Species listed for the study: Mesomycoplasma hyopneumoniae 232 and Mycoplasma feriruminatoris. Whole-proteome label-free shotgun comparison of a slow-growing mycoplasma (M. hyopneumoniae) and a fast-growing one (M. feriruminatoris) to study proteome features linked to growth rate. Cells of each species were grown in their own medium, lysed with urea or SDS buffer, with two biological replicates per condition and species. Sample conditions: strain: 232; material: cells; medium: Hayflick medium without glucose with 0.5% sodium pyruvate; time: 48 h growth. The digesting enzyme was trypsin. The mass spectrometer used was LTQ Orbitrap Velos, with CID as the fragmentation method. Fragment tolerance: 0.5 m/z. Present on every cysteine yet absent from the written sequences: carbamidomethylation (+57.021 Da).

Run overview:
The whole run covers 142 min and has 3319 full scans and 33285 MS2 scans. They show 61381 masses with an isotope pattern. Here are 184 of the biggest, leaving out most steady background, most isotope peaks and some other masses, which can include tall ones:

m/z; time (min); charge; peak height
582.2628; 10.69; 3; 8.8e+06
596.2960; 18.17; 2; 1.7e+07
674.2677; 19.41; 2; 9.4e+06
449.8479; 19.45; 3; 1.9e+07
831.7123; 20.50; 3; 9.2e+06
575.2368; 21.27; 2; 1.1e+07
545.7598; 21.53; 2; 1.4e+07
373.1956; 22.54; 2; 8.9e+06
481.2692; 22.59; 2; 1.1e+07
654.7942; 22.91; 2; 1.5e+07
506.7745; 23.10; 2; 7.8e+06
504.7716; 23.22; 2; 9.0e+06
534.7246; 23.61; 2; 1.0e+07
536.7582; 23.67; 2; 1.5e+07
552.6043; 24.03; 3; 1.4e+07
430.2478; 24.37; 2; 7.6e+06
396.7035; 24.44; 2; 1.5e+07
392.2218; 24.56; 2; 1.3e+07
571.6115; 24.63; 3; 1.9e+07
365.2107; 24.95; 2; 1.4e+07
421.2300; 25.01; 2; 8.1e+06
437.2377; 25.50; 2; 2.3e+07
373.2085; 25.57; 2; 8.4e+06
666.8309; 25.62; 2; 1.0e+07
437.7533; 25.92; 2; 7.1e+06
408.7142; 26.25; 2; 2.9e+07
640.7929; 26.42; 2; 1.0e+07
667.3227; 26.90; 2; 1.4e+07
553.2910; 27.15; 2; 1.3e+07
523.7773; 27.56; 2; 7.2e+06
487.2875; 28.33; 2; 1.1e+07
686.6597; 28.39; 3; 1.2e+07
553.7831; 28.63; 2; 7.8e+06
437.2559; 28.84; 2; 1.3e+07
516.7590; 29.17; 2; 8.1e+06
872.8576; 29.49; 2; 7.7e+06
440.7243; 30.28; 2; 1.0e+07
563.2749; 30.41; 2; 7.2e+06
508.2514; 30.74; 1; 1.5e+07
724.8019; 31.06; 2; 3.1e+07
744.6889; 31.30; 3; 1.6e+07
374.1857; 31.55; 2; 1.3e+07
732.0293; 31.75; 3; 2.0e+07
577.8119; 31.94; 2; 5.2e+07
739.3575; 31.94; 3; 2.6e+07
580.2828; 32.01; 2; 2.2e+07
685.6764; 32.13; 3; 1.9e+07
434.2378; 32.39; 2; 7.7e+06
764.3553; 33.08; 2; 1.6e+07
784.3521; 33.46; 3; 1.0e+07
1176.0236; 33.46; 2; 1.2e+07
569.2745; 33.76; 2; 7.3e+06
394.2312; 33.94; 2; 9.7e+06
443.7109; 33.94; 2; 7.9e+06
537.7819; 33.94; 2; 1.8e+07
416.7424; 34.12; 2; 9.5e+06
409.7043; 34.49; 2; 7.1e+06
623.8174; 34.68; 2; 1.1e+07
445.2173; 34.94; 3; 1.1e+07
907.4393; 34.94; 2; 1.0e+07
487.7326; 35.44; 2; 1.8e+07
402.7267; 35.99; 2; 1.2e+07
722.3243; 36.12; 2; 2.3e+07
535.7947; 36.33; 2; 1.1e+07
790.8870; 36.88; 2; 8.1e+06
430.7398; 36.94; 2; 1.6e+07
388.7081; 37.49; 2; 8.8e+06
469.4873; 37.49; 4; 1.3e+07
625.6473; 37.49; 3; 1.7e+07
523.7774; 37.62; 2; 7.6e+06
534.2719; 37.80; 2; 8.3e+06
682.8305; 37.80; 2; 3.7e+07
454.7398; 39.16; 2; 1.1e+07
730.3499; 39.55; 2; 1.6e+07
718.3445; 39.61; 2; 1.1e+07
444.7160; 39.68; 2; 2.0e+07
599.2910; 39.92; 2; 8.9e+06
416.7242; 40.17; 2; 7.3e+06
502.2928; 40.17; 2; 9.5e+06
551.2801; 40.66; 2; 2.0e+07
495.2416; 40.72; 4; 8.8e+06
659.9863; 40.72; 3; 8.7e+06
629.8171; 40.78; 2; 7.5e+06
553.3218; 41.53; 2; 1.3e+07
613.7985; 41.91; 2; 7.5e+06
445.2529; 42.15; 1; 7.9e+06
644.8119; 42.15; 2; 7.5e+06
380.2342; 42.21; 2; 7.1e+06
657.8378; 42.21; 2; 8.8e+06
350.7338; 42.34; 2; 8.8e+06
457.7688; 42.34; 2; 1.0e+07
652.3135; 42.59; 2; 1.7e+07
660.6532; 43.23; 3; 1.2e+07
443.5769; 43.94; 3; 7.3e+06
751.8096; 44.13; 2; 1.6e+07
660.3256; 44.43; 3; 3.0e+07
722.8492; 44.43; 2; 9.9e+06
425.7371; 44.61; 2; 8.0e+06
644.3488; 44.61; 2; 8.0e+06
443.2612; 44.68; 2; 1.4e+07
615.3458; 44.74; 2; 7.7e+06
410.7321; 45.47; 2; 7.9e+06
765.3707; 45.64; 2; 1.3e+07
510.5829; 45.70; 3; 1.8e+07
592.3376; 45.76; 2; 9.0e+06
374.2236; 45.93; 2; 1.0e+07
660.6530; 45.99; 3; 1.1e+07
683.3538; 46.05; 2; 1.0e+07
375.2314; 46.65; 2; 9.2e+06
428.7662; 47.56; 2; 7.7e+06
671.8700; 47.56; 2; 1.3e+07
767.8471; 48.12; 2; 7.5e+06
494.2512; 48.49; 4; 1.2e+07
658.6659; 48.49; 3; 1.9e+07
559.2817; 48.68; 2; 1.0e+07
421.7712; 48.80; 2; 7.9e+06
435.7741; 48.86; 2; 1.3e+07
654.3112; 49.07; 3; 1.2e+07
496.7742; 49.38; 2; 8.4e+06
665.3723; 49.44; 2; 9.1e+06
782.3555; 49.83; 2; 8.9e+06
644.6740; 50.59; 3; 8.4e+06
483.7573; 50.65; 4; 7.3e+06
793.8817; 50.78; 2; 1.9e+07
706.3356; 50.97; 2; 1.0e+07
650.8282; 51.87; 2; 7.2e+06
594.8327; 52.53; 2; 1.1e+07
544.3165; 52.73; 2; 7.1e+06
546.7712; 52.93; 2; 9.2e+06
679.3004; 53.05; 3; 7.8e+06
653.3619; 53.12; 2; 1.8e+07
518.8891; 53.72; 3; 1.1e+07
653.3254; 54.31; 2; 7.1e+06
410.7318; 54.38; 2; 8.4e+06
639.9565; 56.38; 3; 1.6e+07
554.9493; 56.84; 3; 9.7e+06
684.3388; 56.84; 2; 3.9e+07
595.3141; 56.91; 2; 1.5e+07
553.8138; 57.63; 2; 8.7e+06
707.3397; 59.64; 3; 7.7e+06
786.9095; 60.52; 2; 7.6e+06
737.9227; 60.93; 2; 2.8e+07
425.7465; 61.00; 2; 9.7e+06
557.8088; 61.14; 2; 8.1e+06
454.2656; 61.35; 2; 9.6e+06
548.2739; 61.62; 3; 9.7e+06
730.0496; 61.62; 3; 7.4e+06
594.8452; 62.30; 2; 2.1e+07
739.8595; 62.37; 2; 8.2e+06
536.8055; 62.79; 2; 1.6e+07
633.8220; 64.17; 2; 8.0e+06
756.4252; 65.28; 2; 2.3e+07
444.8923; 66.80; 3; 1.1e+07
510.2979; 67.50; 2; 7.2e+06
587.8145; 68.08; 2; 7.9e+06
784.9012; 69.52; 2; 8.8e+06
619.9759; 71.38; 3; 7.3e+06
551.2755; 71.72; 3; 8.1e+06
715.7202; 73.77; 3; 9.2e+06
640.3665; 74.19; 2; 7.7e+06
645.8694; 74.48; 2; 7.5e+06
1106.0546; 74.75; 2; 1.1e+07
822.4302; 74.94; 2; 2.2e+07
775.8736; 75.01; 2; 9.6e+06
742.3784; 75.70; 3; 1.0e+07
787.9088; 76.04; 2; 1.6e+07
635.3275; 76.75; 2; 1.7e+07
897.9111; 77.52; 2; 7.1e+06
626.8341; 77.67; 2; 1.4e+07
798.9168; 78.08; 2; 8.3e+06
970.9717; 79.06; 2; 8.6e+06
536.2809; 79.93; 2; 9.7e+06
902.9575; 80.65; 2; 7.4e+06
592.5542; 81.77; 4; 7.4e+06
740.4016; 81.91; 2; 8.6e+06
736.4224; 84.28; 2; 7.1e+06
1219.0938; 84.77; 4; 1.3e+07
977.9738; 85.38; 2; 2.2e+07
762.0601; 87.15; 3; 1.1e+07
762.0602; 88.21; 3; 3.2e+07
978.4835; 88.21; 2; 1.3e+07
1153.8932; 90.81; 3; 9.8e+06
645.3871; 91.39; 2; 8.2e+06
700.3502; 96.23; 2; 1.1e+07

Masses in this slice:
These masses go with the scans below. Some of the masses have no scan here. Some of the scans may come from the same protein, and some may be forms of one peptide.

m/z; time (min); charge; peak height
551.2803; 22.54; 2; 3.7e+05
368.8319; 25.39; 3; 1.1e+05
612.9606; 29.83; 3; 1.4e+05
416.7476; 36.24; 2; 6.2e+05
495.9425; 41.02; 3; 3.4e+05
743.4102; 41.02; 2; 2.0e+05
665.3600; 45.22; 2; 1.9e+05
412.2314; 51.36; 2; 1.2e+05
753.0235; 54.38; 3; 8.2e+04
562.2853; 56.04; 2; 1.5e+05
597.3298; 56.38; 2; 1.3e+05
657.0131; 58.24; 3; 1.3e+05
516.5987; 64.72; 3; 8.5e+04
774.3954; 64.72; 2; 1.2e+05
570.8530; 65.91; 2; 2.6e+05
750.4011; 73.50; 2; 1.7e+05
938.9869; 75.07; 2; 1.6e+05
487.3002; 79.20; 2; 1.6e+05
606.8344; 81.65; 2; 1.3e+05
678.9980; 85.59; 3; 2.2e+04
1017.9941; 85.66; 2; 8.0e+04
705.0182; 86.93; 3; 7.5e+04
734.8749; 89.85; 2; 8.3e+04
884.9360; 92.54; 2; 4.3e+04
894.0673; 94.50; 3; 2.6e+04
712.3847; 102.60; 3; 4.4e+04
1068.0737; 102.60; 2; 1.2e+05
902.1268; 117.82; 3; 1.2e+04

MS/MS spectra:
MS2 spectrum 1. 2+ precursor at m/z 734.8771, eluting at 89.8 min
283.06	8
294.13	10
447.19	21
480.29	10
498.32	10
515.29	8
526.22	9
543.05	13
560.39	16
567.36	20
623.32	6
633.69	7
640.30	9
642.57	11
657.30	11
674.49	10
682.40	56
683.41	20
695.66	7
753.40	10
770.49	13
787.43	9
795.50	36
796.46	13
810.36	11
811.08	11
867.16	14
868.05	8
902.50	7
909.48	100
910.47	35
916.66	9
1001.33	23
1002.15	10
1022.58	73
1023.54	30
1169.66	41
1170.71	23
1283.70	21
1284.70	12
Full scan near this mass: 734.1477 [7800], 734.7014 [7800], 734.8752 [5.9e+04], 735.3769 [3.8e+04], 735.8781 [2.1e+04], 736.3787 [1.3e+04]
Ranking: {"NANFLNLDSSVFK": 0.99}
From: ABC transporter domain-containing protein (mhp395, Q600Q9, Mesomycoplasma hyopneumoniae)
Assignments:
294.13  y2
480.29  y4
567.36  y5
682.40  y6
795.50  y7
909.48  y8
1022.58  y9
1169.66  y10
1283.70  y11
642.57  y11²⁺
447.19  b4
560.39  b5
674.49  b6
787.43  b7
902.50  b8
283.06  b3-NH3
657.30  b6-NH3
770.49  b7-NH3
683.41  y6 13C
796.46  y7 13C
910.47  y8 13C
1023.54  y9 13C
1170.71  y10 13C
1284.70  y11 13C

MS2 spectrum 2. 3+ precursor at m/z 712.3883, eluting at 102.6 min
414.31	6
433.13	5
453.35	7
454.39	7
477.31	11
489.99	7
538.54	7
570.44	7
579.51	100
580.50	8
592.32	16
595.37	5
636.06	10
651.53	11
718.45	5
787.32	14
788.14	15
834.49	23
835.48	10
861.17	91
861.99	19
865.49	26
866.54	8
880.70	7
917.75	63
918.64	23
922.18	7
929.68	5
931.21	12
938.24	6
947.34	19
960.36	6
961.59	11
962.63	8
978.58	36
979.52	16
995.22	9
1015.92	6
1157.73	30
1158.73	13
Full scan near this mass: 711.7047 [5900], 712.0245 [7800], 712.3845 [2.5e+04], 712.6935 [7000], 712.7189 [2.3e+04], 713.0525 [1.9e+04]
Ranking: {"FIQSQNFIPLLEIDTTGAK": 0.90}
From: Guanylate kinase (gmk, Q601H3, Mesomycoplasma hyopneumoniae)
Assignments:
477.31  y5
592.32  y6
834.49  y8
1157.73  y11
579.51  y11²⁺
636.06  y12²⁺
938.24  y17²⁺
718.45  b6
865.49  b7
978.58  b8
538.54  b9²⁺
651.53  b11²⁺
880.70  b15²⁺
931.21  b16²⁺
995.22  b18²⁺
570.44  y11-H2O²⁺
961.59  b8-NH3
922.18  b16-H2O²⁺
835.48  y8 13C
866.54  b7 13C
962.63  b8-NH3 13C
979.52  b8 13C
1158.73  y11 13C

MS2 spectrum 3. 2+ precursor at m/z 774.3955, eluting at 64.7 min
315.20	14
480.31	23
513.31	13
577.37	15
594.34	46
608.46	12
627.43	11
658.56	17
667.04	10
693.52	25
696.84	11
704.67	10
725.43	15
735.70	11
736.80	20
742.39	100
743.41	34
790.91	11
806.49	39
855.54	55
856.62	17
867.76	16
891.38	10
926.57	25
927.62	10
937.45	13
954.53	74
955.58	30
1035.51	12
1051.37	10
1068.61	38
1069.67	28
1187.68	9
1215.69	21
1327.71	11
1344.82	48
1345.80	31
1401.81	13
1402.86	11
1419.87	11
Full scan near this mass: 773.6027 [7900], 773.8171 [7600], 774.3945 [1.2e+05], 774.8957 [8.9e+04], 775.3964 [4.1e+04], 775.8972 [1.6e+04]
Ranking: {"NRIENDIVNFEGK": 0.99}
From: ABC transporter domain-containing protein (mhp395, Q600Q9, Mesomycoplasma hyopneumoniae)
Assignments:
480.31  y4
594.34  y5
693.52  y6
806.49  y7
1035.51  y9
513.31  b4
627.43  b5
742.39  b6
855.54  b7
954.53  b8
1068.61  b9
1215.69  b10
608.46  b10²⁺
1344.82  b11
1401.81  b12
315.20  y3-H2O
577.37  y5-NH3
725.43  b6-NH3
937.45  b8-NH3
1327.71  b11-NH3
926.57  a8
1187.68  a10
743.41  b6 13C
856.62  b7 13C
955.58  b8 13C
1069.67  b9 13C
1345.80  b11 13C
1402.86  b12 13C

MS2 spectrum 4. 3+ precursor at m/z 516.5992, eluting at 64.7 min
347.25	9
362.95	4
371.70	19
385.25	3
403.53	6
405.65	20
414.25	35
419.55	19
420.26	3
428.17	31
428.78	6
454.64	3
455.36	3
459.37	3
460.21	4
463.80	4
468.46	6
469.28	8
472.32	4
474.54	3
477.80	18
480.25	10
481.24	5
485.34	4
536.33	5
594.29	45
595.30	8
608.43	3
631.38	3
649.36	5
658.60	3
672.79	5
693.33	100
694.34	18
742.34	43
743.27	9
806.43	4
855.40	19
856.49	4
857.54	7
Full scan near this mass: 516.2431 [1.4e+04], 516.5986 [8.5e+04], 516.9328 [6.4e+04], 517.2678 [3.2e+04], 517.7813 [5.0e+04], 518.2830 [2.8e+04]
Same neutral mass as scan 3, in a different charge state and at about the same time. Recurring here: scan 3's b6, b7, b10²⁺, y4, y5, y6 and y7.
Ranking: {"NRIENDIVNFEGK": 0.99}
From: ABC transporter domain-containing protein (mhp395, Q600Q9, Mesomycoplasma hyopneumoniae)
Assignments:
480.25  y4
594.29  y5
693.33  y6
347.25  y6²⁺
806.43  y7
742.34  b6
371.70  b6²⁺
855.40  b7
428.17  b7²⁺
477.80  b8²⁺
608.43  b10²⁺
672.79  b11²⁺
419.55  b7-H2O²⁺ or b7-NH3²⁺
595.30  y5 13C
694.34  y6 13C
743.27  b6 13C
856.49  b7 13C

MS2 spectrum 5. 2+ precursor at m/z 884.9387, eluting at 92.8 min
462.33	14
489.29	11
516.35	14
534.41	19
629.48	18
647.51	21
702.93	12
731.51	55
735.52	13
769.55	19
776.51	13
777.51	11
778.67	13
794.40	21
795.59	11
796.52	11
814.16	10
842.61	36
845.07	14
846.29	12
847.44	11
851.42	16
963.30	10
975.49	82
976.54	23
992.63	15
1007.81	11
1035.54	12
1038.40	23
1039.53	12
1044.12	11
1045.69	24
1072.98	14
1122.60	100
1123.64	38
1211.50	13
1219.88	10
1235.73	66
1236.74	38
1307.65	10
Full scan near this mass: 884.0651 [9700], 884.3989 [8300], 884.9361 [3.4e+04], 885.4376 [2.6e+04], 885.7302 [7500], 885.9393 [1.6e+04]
Ranking: {"GSEFILFDEPTASLDK": 0.90}
From: ABC transporter domain-containing protein (mhp395, Q600Q9, Mesomycoplasma hyopneumoniae)
Assignments:
462.33  y4
731.51  y7
975.49  y9
1122.60  y10
1235.73  y11
534.41  b5
647.51  b6
794.40  b7
1038.40  b9
1307.65  b12
629.48  b6-H2O
776.51  b7-H2O
516.35  b5-H2O or y5-NH3
795.59  b7 13C
976.54  y9 13C
1039.53  b9 13C
1123.64  y10 13C

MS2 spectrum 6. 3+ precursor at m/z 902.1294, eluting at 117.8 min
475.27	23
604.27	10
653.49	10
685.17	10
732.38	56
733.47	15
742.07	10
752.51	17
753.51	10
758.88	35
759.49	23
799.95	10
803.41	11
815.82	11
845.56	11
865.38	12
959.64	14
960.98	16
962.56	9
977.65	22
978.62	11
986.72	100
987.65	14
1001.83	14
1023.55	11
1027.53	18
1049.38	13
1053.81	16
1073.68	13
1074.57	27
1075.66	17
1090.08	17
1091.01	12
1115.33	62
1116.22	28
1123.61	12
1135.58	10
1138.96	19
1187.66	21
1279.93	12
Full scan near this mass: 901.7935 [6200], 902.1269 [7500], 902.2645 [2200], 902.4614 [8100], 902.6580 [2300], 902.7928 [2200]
Ranking: {"NPNVDIVFQDFNLIDNISAVDNVK picked at isotope +1": 0.85}
From: ABC transporter domain-containing protein (mhp395, Q600Q9, Mesomycoplasma hyopneumoniae)
Assignments:
475.27  y4
732.38  y7
845.56  y8
959.64  y9
1074.57  y10
1187.66  y11
653.49  b6
752.51  b7
1027.53  b9
758.88  b13²⁺
986.72  b17²⁺
1115.33  b20²⁺
977.65  b17-H2O²⁺
733.47  y7 13C
753.51  b7 13C
1075.66  y10 13C

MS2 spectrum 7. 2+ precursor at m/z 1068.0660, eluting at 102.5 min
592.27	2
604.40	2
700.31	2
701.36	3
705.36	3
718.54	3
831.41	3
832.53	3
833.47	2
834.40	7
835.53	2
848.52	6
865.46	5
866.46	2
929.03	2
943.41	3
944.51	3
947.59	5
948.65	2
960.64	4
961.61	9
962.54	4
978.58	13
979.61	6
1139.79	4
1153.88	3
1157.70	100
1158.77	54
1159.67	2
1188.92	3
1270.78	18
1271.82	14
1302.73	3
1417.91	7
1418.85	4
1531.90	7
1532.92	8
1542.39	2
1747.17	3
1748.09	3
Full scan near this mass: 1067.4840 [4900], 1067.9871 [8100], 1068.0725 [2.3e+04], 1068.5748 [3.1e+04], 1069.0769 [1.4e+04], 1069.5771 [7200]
The same neutral mass as scan 2, in a different charge state and at about the same time. Recurring here: scan 2's b6, b7, b8, y6, y8 and y11.
Ranking: {"FIQSQNFIPLLEIDTTGAK": 0.90}
From: Guanylate kinase (gmk, Q601H3, Mesomycoplasma hyopneumoniae)
Assignments:
592.27  y6
705.36  y7
834.40  y8
947.59  y9
1157.70  y11
1270.78  y12
1417.91  y13
1531.90  y14
604.40  b5
718.54  b6
865.46  b7
978.58  b8
1139.79  y11-H2O
929.03  y17-H2O²⁺
700.31  b6-H2O
701.36  b6-NH3
848.52  b7-NH3
960.64  b8-H2O
961.61  b8-NH3
835.53  y8 13C
866.46  b7 13C
948.65  y9 13C
962.54  b8-NH3 13C
979.61  b8 13C
1158.77  y11 13C
1271.82  y12 13C
1418.85  y13 13C
1532.92  y14 13C

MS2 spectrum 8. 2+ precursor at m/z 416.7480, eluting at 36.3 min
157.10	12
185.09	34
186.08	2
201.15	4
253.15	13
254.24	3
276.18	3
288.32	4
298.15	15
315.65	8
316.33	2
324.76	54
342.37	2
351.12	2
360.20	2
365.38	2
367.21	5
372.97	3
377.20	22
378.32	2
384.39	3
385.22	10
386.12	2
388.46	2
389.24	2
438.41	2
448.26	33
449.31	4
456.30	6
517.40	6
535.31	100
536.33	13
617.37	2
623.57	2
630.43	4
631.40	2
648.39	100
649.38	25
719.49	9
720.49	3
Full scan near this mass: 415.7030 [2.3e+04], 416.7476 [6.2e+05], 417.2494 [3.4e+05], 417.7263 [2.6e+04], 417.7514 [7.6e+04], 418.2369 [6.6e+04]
Ranking: {"LAISATTR": 0.99}
From: Guanylate kinase (gmk, Q601H3, Mesomycoplasma hyopneumoniae)
Assignments:
276.18  y2
377.20  y3
448.26  y4
535.31  y5
648.39  y6
324.76  y6²⁺
719.49  y7
185.09  b2
298.15  b3
385.22  b4
456.30  b5
517.40  y5-H2O
315.65  y6-H2O²⁺
367.21  b4-H2O
157.10  a2 or y1-H2O
378.32  y3 13C
386.12  b4 13C
449.31  y4 13C
536.33  y5 13C
649.38  y6 13C
720.49  y7 13C

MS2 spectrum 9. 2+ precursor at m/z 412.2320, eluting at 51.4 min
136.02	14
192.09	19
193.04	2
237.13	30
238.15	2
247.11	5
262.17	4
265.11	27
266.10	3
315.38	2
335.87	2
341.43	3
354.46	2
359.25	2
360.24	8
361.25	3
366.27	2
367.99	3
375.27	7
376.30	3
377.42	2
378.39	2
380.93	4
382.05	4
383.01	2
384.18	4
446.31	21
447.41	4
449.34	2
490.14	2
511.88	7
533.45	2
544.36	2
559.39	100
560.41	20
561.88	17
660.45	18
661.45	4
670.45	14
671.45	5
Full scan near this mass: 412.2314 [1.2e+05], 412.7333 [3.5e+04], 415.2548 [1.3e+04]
Ranking: {"YTLALDK": 0.99}
From: ABC transporter domain-containing protein (mhp395, Q600Q9, Mesomycoplasma hyopneumoniae)
Assignments:
262.17  y2
375.27  y3
446.31  y4
559.39  y5
660.45  y6
265.11  b2
449.34  b4
247.11  b2-H2O
360.24  b3-H2O
544.36  b5-H2O
237.13  a2
447.41  y4 13C
560.41  y5 13C
661.45  y6 13C

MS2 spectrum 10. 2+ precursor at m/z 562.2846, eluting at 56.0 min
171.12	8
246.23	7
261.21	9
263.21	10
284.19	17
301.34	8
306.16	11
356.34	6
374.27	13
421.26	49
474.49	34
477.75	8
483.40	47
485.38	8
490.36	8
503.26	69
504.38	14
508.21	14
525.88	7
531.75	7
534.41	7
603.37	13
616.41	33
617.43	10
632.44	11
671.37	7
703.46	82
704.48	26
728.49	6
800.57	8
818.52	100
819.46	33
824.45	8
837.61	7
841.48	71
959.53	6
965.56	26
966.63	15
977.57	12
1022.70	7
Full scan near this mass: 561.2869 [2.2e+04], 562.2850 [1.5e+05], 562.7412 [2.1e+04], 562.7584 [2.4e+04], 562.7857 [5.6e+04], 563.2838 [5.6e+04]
Ranking: {"TGFDSIEQVK": 0.99}
From: ABC transporter domain-containing protein (mhp395, Q600Q9, Mesomycoplasma hyopneumoniae)
Assignments:
246.23  y2
374.27  y3
503.26  y4
616.41  y5
703.46  y6
818.52  y7
965.56  y8
483.40  y8²⁺
1022.70  y9
306.16  b3
421.26  b4
508.21  b5
977.57  b9
356.34  y3-H2O
485.38  y4-H2O
800.57  y7-H2O
474.49  y8-H2O²⁺
490.36  b5-H2O
603.37  b6-H2O
959.53  b9-H2O
504.38  y4 13C
617.43  y5 13C
704.48  y6 13C
819.46  y7 13C
966.63  y8 13C

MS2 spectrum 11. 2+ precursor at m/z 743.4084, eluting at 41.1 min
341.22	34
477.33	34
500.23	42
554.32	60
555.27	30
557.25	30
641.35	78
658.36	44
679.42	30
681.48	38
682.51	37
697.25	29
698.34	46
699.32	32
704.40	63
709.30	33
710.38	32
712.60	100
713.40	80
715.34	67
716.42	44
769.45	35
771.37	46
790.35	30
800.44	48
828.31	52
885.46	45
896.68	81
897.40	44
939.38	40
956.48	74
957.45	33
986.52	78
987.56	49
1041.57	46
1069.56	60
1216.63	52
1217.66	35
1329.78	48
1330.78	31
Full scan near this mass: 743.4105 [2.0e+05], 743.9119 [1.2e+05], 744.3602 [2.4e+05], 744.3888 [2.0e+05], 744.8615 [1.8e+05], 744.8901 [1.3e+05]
Ranking: {"RLTETNIQINQR": 0.99}
From: Guanylate kinase (gmk, Q601H3, Mesomycoplasma hyopneumoniae)
Assignments:
658.36  y5
771.37  y6
885.46  y7
986.52  y8
1216.63  y10
1329.78  y11
500.23  b4
715.34  b6
828.31  b7
956.48  b8
1069.56  b9
697.25  b6-H2O
957.45  b8 13C
987.56  y8 13C
1217.66  y10 13C
1330.78  y11 13C

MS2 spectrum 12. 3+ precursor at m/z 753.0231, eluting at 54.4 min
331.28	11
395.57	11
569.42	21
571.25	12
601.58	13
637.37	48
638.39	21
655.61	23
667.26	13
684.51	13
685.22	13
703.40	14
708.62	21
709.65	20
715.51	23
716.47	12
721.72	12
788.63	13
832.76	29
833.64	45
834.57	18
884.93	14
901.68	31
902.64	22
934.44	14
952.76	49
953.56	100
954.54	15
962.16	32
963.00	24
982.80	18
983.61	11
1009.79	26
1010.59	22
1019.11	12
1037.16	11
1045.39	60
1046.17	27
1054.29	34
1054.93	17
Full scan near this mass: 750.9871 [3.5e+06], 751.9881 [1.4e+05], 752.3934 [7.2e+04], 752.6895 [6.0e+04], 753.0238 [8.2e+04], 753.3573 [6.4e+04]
Ranking: no confident match

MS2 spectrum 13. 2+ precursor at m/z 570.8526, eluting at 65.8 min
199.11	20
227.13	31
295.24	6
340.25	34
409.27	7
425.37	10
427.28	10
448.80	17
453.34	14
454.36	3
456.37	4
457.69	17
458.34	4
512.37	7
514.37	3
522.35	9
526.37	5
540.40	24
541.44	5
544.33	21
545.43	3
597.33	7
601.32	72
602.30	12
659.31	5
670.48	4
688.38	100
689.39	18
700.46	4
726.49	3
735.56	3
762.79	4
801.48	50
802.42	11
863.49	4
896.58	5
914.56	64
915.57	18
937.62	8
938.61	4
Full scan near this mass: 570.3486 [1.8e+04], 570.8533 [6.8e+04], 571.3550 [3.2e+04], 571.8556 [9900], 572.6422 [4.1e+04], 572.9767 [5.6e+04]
Ranking: {"LIILSGPSGVGK": 0.99}
From: Guanylate kinase (gmk, Q601H3, Mesomycoplasma hyopneumoniae)
Assignments:
544.33  y6
601.32  y7
688.38  y8
801.48  y9
914.56  y10
457.69  y10²⁺
514.37  y11²⁺
227.13  b2
340.25  b3
453.34  b4
540.40  b5
597.33  b6
937.62  b10
526.37  y6-H2O
670.48  y8-H2O
896.58  y10-H2O
448.80  y10-H2O²⁺
522.35  b5-H2O
199.11  a2
425.37  a4
512.37  a5
454.36  b4 13C
541.44  b5 13C
545.43  y6 13C
602.30  y7 13C
689.39  y8 13C
802.42  y9 13C
915.57  y10 13C
938.61  b10 13C

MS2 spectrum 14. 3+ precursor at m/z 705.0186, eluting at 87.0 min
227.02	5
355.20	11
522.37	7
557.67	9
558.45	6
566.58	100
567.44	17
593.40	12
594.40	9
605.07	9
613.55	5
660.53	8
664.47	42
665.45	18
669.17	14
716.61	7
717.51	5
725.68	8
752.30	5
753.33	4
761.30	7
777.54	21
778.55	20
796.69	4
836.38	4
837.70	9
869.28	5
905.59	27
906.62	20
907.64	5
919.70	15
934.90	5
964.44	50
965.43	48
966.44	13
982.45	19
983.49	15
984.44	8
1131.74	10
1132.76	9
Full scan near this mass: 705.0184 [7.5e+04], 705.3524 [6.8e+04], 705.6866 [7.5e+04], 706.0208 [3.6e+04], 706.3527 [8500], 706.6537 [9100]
Ranking: {"EFYNHYQPEQLAAYLVK": 0.99}
From: ABC transporter domain-containing protein (mhp395, Q600Q9, Mesomycoplasma hyopneumoniae)
Assignments:
522.37  y4
593.40  y5
664.47  y6
777.54  y7
905.59  y8
1131.74  y10
566.58  y10²⁺
837.70  y14²⁺
982.45  b7
605.07  b9²⁺
669.17  b10²⁺
725.68  b11²⁺
796.69  b13²⁺
836.38  b6-H2O
964.44  b7-H2O
716.61  b11-H2O²⁺
665.45  y6 13C
983.49  b7 13C
1132.76  y10 13C

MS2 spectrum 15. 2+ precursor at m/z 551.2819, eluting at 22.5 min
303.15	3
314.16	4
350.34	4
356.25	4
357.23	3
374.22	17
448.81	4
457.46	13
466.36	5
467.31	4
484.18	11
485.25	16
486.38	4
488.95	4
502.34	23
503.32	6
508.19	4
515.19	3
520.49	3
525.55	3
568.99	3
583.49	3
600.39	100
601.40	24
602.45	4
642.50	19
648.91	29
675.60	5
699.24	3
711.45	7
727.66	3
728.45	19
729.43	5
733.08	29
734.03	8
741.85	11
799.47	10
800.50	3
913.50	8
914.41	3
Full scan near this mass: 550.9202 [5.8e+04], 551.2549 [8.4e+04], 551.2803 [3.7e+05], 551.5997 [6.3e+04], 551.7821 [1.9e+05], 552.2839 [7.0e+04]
Ranking: {"STNAQPENLK": 0.99}
From: ABC transporter domain-containing protein (mhp395, Q600Q9, Mesomycoplasma hyopneumoniae)
Assignments:
503.32  y4
600.39  y5
728.45  y6
799.47  y7
913.50  y8
457.46  y8²⁺
303.15  b3
502.34  b5
484.18  b5-H2O
485.25  b5-NH3
374.22  b4 or y3
601.40  y5 13C
729.43  y6 13C
800.50  y7 13C
914.41  y8 13C

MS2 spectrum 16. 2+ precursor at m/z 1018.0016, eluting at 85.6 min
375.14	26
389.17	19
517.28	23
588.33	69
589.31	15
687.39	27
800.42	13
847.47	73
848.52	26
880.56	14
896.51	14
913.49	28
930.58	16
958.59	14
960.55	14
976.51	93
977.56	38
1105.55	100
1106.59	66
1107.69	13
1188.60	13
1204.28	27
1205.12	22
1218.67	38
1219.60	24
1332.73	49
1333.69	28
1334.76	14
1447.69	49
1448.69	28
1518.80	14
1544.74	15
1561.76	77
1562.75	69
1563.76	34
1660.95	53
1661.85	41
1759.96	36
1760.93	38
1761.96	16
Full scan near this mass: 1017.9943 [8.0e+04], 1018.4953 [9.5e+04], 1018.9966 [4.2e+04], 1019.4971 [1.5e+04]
Ranking: {"FQVVNDNLEECVAQIEK": 0.90}
From: Guanylate kinase (gmk, Q601H3, Mesomycoplasma hyopneumoniae)
Assignments:
389.17  y3
517.28  y4
687.39  y6
847.47  y7
976.51  y8
1105.55  y9
1218.67  y10
1332.73  y11
1447.69  y12
1561.76  y13
1660.95  y14
1759.96  y15
880.56  y15²⁺
375.14  b3
930.58  b8
1188.60  b10
1518.80  b13
958.59  y8-H2O
1544.74  y13-NH3
800.42  b7-NH3
913.49  b8-NH3
588.33  y5 or b5
848.52  y7 13C
977.56  y8 13C
1106.59  y9 13C
1219.60  y10 13C
1333.69  y11 13C
1448.69  y12 13C
1562.75  y13 13C
1661.85  y14 13C
1760.93  y15 13C

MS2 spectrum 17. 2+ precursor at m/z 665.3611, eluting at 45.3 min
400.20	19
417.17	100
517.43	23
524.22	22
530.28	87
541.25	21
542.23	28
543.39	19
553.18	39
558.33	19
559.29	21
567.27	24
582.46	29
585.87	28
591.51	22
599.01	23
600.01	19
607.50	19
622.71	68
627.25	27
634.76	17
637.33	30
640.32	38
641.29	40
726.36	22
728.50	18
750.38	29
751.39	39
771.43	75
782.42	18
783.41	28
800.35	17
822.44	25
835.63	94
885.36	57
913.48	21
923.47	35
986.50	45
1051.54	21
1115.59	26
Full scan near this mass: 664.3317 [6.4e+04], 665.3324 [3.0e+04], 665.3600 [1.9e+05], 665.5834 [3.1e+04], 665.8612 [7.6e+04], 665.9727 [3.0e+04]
Against scan 11, this peptide measures about 156.09 Da lighter. Recurring here: that scan's y6, y7 and y8. Moved by the same mass: that scan's b6 to 559.29 (b5 here), b8 to 800.35 (b7 here), b9 to 913.48 (b8 here).
Ranking: {"LTETNIQINQR": 0.99}
From: Guanylate kinase (gmk, Q601H3, Mesomycoplasma hyopneumoniae)
Assignments:
417.17  y3
530.28  y4
771.43  y6
885.36  y7
986.50  y8
1115.59  y9
558.33  y9²⁺
559.29  b5
800.35  b7
913.48  b8
400.20  y3-NH3
541.25  b5-H2O
542.23  b5-NH3
782.42  b7-H2O
783.41  b7-NH3

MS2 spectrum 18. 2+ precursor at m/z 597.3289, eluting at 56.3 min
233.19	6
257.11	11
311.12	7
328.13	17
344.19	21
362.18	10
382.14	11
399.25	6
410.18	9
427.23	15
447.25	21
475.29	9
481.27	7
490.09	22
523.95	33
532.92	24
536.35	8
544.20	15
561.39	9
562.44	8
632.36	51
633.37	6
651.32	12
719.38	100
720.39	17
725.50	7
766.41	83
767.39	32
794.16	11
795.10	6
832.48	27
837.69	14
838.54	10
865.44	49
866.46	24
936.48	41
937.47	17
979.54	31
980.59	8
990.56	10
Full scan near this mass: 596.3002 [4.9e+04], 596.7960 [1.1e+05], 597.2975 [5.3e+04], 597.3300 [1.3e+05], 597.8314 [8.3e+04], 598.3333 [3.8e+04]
Ranking: {"LTFISGQSGVGK": 0.99}
From: ABC transporter domain-containing protein (mhp395, Q600Q9, Mesomycoplasma hyopneumoniae)
Assignments:
447.25  y5
632.36  y7
719.38  y8
832.48  y9
979.54  y10
362.18  b3
475.29  b4
990.56  b10
481.27  y10-H2O²⁺
344.19  b3-H2O
633.37  y7 13C
720.39  y8 13C
980.59  y10 13C

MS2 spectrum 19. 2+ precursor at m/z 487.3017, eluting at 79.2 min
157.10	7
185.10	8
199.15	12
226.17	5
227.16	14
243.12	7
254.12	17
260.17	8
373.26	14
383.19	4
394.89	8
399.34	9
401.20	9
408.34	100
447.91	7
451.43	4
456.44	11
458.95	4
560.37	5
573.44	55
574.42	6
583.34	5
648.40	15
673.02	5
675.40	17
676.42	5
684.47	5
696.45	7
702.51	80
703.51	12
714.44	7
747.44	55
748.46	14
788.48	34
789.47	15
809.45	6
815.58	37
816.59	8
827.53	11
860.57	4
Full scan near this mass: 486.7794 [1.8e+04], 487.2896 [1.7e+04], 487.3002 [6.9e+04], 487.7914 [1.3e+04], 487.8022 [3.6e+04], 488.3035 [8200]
Ranking: {"GTIESLLLK": 0.98}
From: Guanylate kinase (gmk, Q601H3, Mesomycoplasma hyopneumoniae)
Assignments:
260.17  y2
373.26  y3
573.44  y5
702.51  y6
815.58  y7
408.34  y7²⁺
458.95  y8²⁺
401.20  b4
714.44  b7
827.53  b8
243.12  y2-NH3
684.47  y6-H2O
399.34  y7-H2O²⁺
254.12  b3-H2O
383.19  b4-H2O
583.34  b6-H2O
696.45  b7-H2O
809.45  b8-H2O
574.42  y5 13C
703.51  y6 13C
816.59  y7 13C

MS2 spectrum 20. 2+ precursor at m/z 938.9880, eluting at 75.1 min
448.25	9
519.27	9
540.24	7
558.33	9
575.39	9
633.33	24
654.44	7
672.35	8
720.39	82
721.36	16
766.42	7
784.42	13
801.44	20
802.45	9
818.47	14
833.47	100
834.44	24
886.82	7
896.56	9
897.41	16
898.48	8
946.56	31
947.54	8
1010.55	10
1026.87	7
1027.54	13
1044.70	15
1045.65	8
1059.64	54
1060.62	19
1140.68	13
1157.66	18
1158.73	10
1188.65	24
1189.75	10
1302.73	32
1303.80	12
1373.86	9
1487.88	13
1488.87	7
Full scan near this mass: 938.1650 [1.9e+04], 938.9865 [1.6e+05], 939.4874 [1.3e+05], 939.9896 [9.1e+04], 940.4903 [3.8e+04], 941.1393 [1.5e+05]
Ranking: {"FIENANEIILSNATAEK": 0.99}
From: ABC transporter domain-containing protein (mhp395, Q600Q9, Mesomycoplasma hyopneumoniae)
Assignments:
448.25  y4
519.27  y5
633.33  y6
720.39  y7
833.47  y8
946.56  y9
1059.64  y10
1188.65  y11
1302.73  y12
1373.86  y13
1487.88  y14
575.39  b5
818.47  b7
1044.70  b9
1157.66  b10
558.33  b5-NH3
672.35  b6-NH3
801.44  b7-NH3
1027.54  b9-NH3
1140.68  b10-NH3
721.36  y7 13C
802.45  b7-NH3 13C
834.44  y8 13C
947.54  y9 13C
1045.65  b9 13C
1060.62  y10 13C
1158.73  b10 13C
1189.75  y11 13C
1303.80  y12 13C
1488.87  y14 13C

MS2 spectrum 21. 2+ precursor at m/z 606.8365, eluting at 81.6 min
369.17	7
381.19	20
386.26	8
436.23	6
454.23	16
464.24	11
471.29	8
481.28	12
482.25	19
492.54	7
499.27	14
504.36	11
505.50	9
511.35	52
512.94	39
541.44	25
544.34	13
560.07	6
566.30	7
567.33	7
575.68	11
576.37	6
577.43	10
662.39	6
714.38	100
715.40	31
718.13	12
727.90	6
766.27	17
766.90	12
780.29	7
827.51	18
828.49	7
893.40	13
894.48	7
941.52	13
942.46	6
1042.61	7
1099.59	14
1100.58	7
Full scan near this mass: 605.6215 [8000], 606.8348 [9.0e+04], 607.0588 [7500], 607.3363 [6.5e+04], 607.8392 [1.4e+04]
Ranking: {"IGTNILGYSFK": 0.99}
From: ABC transporter domain-containing protein (mhp395, Q600Q9, Mesomycoplasma hyopneumoniae)
Assignments:
381.19  y3
544.34  y4
714.38  y6
827.51  y7
941.52  y8
1042.61  y9
1099.59  y10
386.26  b4
499.27  b5
512.94  y9-H2O²⁺
541.44  y10-H2O²⁺
369.17  b4-NH3
481.28  b5-H2O
482.25  b5-NH3
715.40  y6 13C
828.49  y7 13C
942.46  y8 13C
1100.58  y10 13C

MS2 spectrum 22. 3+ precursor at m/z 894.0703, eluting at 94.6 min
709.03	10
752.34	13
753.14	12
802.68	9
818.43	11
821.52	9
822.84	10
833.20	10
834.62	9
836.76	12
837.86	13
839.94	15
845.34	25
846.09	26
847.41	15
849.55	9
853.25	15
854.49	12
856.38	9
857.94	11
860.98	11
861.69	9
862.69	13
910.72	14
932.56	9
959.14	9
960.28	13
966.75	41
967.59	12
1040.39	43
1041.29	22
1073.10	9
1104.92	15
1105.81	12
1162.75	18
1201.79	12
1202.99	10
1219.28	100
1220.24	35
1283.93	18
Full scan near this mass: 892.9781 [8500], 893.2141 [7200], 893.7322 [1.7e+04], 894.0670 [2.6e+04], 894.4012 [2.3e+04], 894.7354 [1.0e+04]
Ranking: {"IENDEFIEWSCHFNNYYGTLK picked at isotope +1": 0.60, "IENDEFIEWSCHFN(deam)NYYGTLK": 0.20, "IENDEFIEWSCHFNN(deam)YYGTLK": 0.15}
Either deamidation, or the instrument picked a heavier isotope.
From: Guanylate kinase (gmk, Q601H3, Mesomycoplasma hyopneumoniae)
Assignments for the leading candidate:
709.03  y11²⁺
752.34  y12²⁺
966.75  y15²⁺
1040.39  y16²⁺
1219.28  y19²⁺
1283.93  y20²⁺
845.34  y13²⁺ or b13-H2O²⁺

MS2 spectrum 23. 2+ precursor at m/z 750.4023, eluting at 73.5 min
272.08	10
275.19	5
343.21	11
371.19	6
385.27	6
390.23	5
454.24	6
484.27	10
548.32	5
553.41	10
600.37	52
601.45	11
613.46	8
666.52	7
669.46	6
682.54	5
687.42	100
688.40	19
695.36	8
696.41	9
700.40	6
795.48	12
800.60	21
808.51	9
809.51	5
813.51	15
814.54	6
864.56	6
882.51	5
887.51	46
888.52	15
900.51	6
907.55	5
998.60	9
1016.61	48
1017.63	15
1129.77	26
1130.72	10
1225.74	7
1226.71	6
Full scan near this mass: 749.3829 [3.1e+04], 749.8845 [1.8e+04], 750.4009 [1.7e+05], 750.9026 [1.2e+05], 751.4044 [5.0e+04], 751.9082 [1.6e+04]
Ranking: {"VGDVIESISPLDQK": 0.99}
From: ABC transporter domain-containing protein (mhp395, Q600Q9, Mesomycoplasma hyopneumoniae)
Assignments:
275.19  y2
390.23  y3
600.37  y5
687.42  y6
800.60  y7
887.51  y8
1016.61  y9
1129.77  y10
272.08  b3
371.19  b4
484.27  b5
613.46  b6
700.40  b7
813.51  b8
900.51  b9
1225.74  b12
669.46  y6-H2O
998.60  y9-H2O
682.54  b7-H2O
795.48  b8-H2O
882.51  b9-H2O
343.21  a4
601.45  y5 13C
688.40  y6 13C
814.54  b8 13C
888.52  y8 13C
1017.63  y9 13C
1130.72  y10 13C
1226.71  b12 13C

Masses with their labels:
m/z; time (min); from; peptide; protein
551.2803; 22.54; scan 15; STNAQPENLK; mhp395
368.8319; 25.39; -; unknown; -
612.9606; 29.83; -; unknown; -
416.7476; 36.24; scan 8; LAISATTR; gmk
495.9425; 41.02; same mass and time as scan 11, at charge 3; RLTETNIQINQR; gmk
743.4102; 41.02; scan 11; RLTETNIQINQR; gmk
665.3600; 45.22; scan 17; LTETNIQINQR; gmk
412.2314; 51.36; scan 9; YTLALDK; mhp395
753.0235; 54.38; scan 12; unknown; -
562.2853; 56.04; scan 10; TGFDSIEQVK; mhp395
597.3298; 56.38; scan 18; LTFISGQSGVGK; mhp395
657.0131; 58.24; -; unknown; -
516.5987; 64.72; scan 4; NRIENDIVNFEGK; mhp395
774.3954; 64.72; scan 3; NRIENDIVNFEGK; mhp395
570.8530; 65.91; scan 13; LIILSGPSGVGK; gmk
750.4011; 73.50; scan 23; VGDVIESISPLDQK; mhp395
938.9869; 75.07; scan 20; FIENANEIILSNATAEK; mhp395
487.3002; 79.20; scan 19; GTIESLLLK; gmk
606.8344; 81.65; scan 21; IGTNILGYSFK; mhp395
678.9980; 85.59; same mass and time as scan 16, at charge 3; FQVVNDNLEECVAQIEK; gmk
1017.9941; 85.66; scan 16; FQVVNDNLEECVAQIEK; gmk
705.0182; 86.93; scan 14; EFYNHYQPEQLAAYLVK; mhp395
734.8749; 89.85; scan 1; NANFLNLDSSVFK; mhp395
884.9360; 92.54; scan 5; GSEFILFDEPTASLDK; mhp395
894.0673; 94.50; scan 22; IENDEFIEWSCHFNNYYGTLK picked at isotope +1 (uncertain); gmk
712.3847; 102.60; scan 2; FIQSQNFIPLLEIDTTGAK; gmk
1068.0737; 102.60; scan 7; FIQSQNFIPLLEIDTTGAK; gmk
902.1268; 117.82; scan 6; NPNVDIVFQDFNLIDNISAVDNVK picked at isotope +1; mhp395

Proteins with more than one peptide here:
- Scans 1, 3, 4, 5, 6, 9, 10, 14, 15, 18, 20, 21 and 23: 12 peptides of ABC transporter domain-containing protein (mhp395, Q600Q9, Mesomycoplasma hyopneumoniae). These scans cover residues 29-40, 70-104, 111-123, 146-161, 293-299, 345-354, 361-390, 503-512, 542-555 and 579-595 of its 766 residues.
- Scans 2, 7, 8, 11, 13, 16, 17, 19 and 22: 8 peptides of Guanylate kinase (gmk, Q601H3, Mesomycoplasma hyopneumoniae). These scans cover residues 8-28, 36-43, 67-87, 92-110, 145-156 and 172-188 of its 197 residues.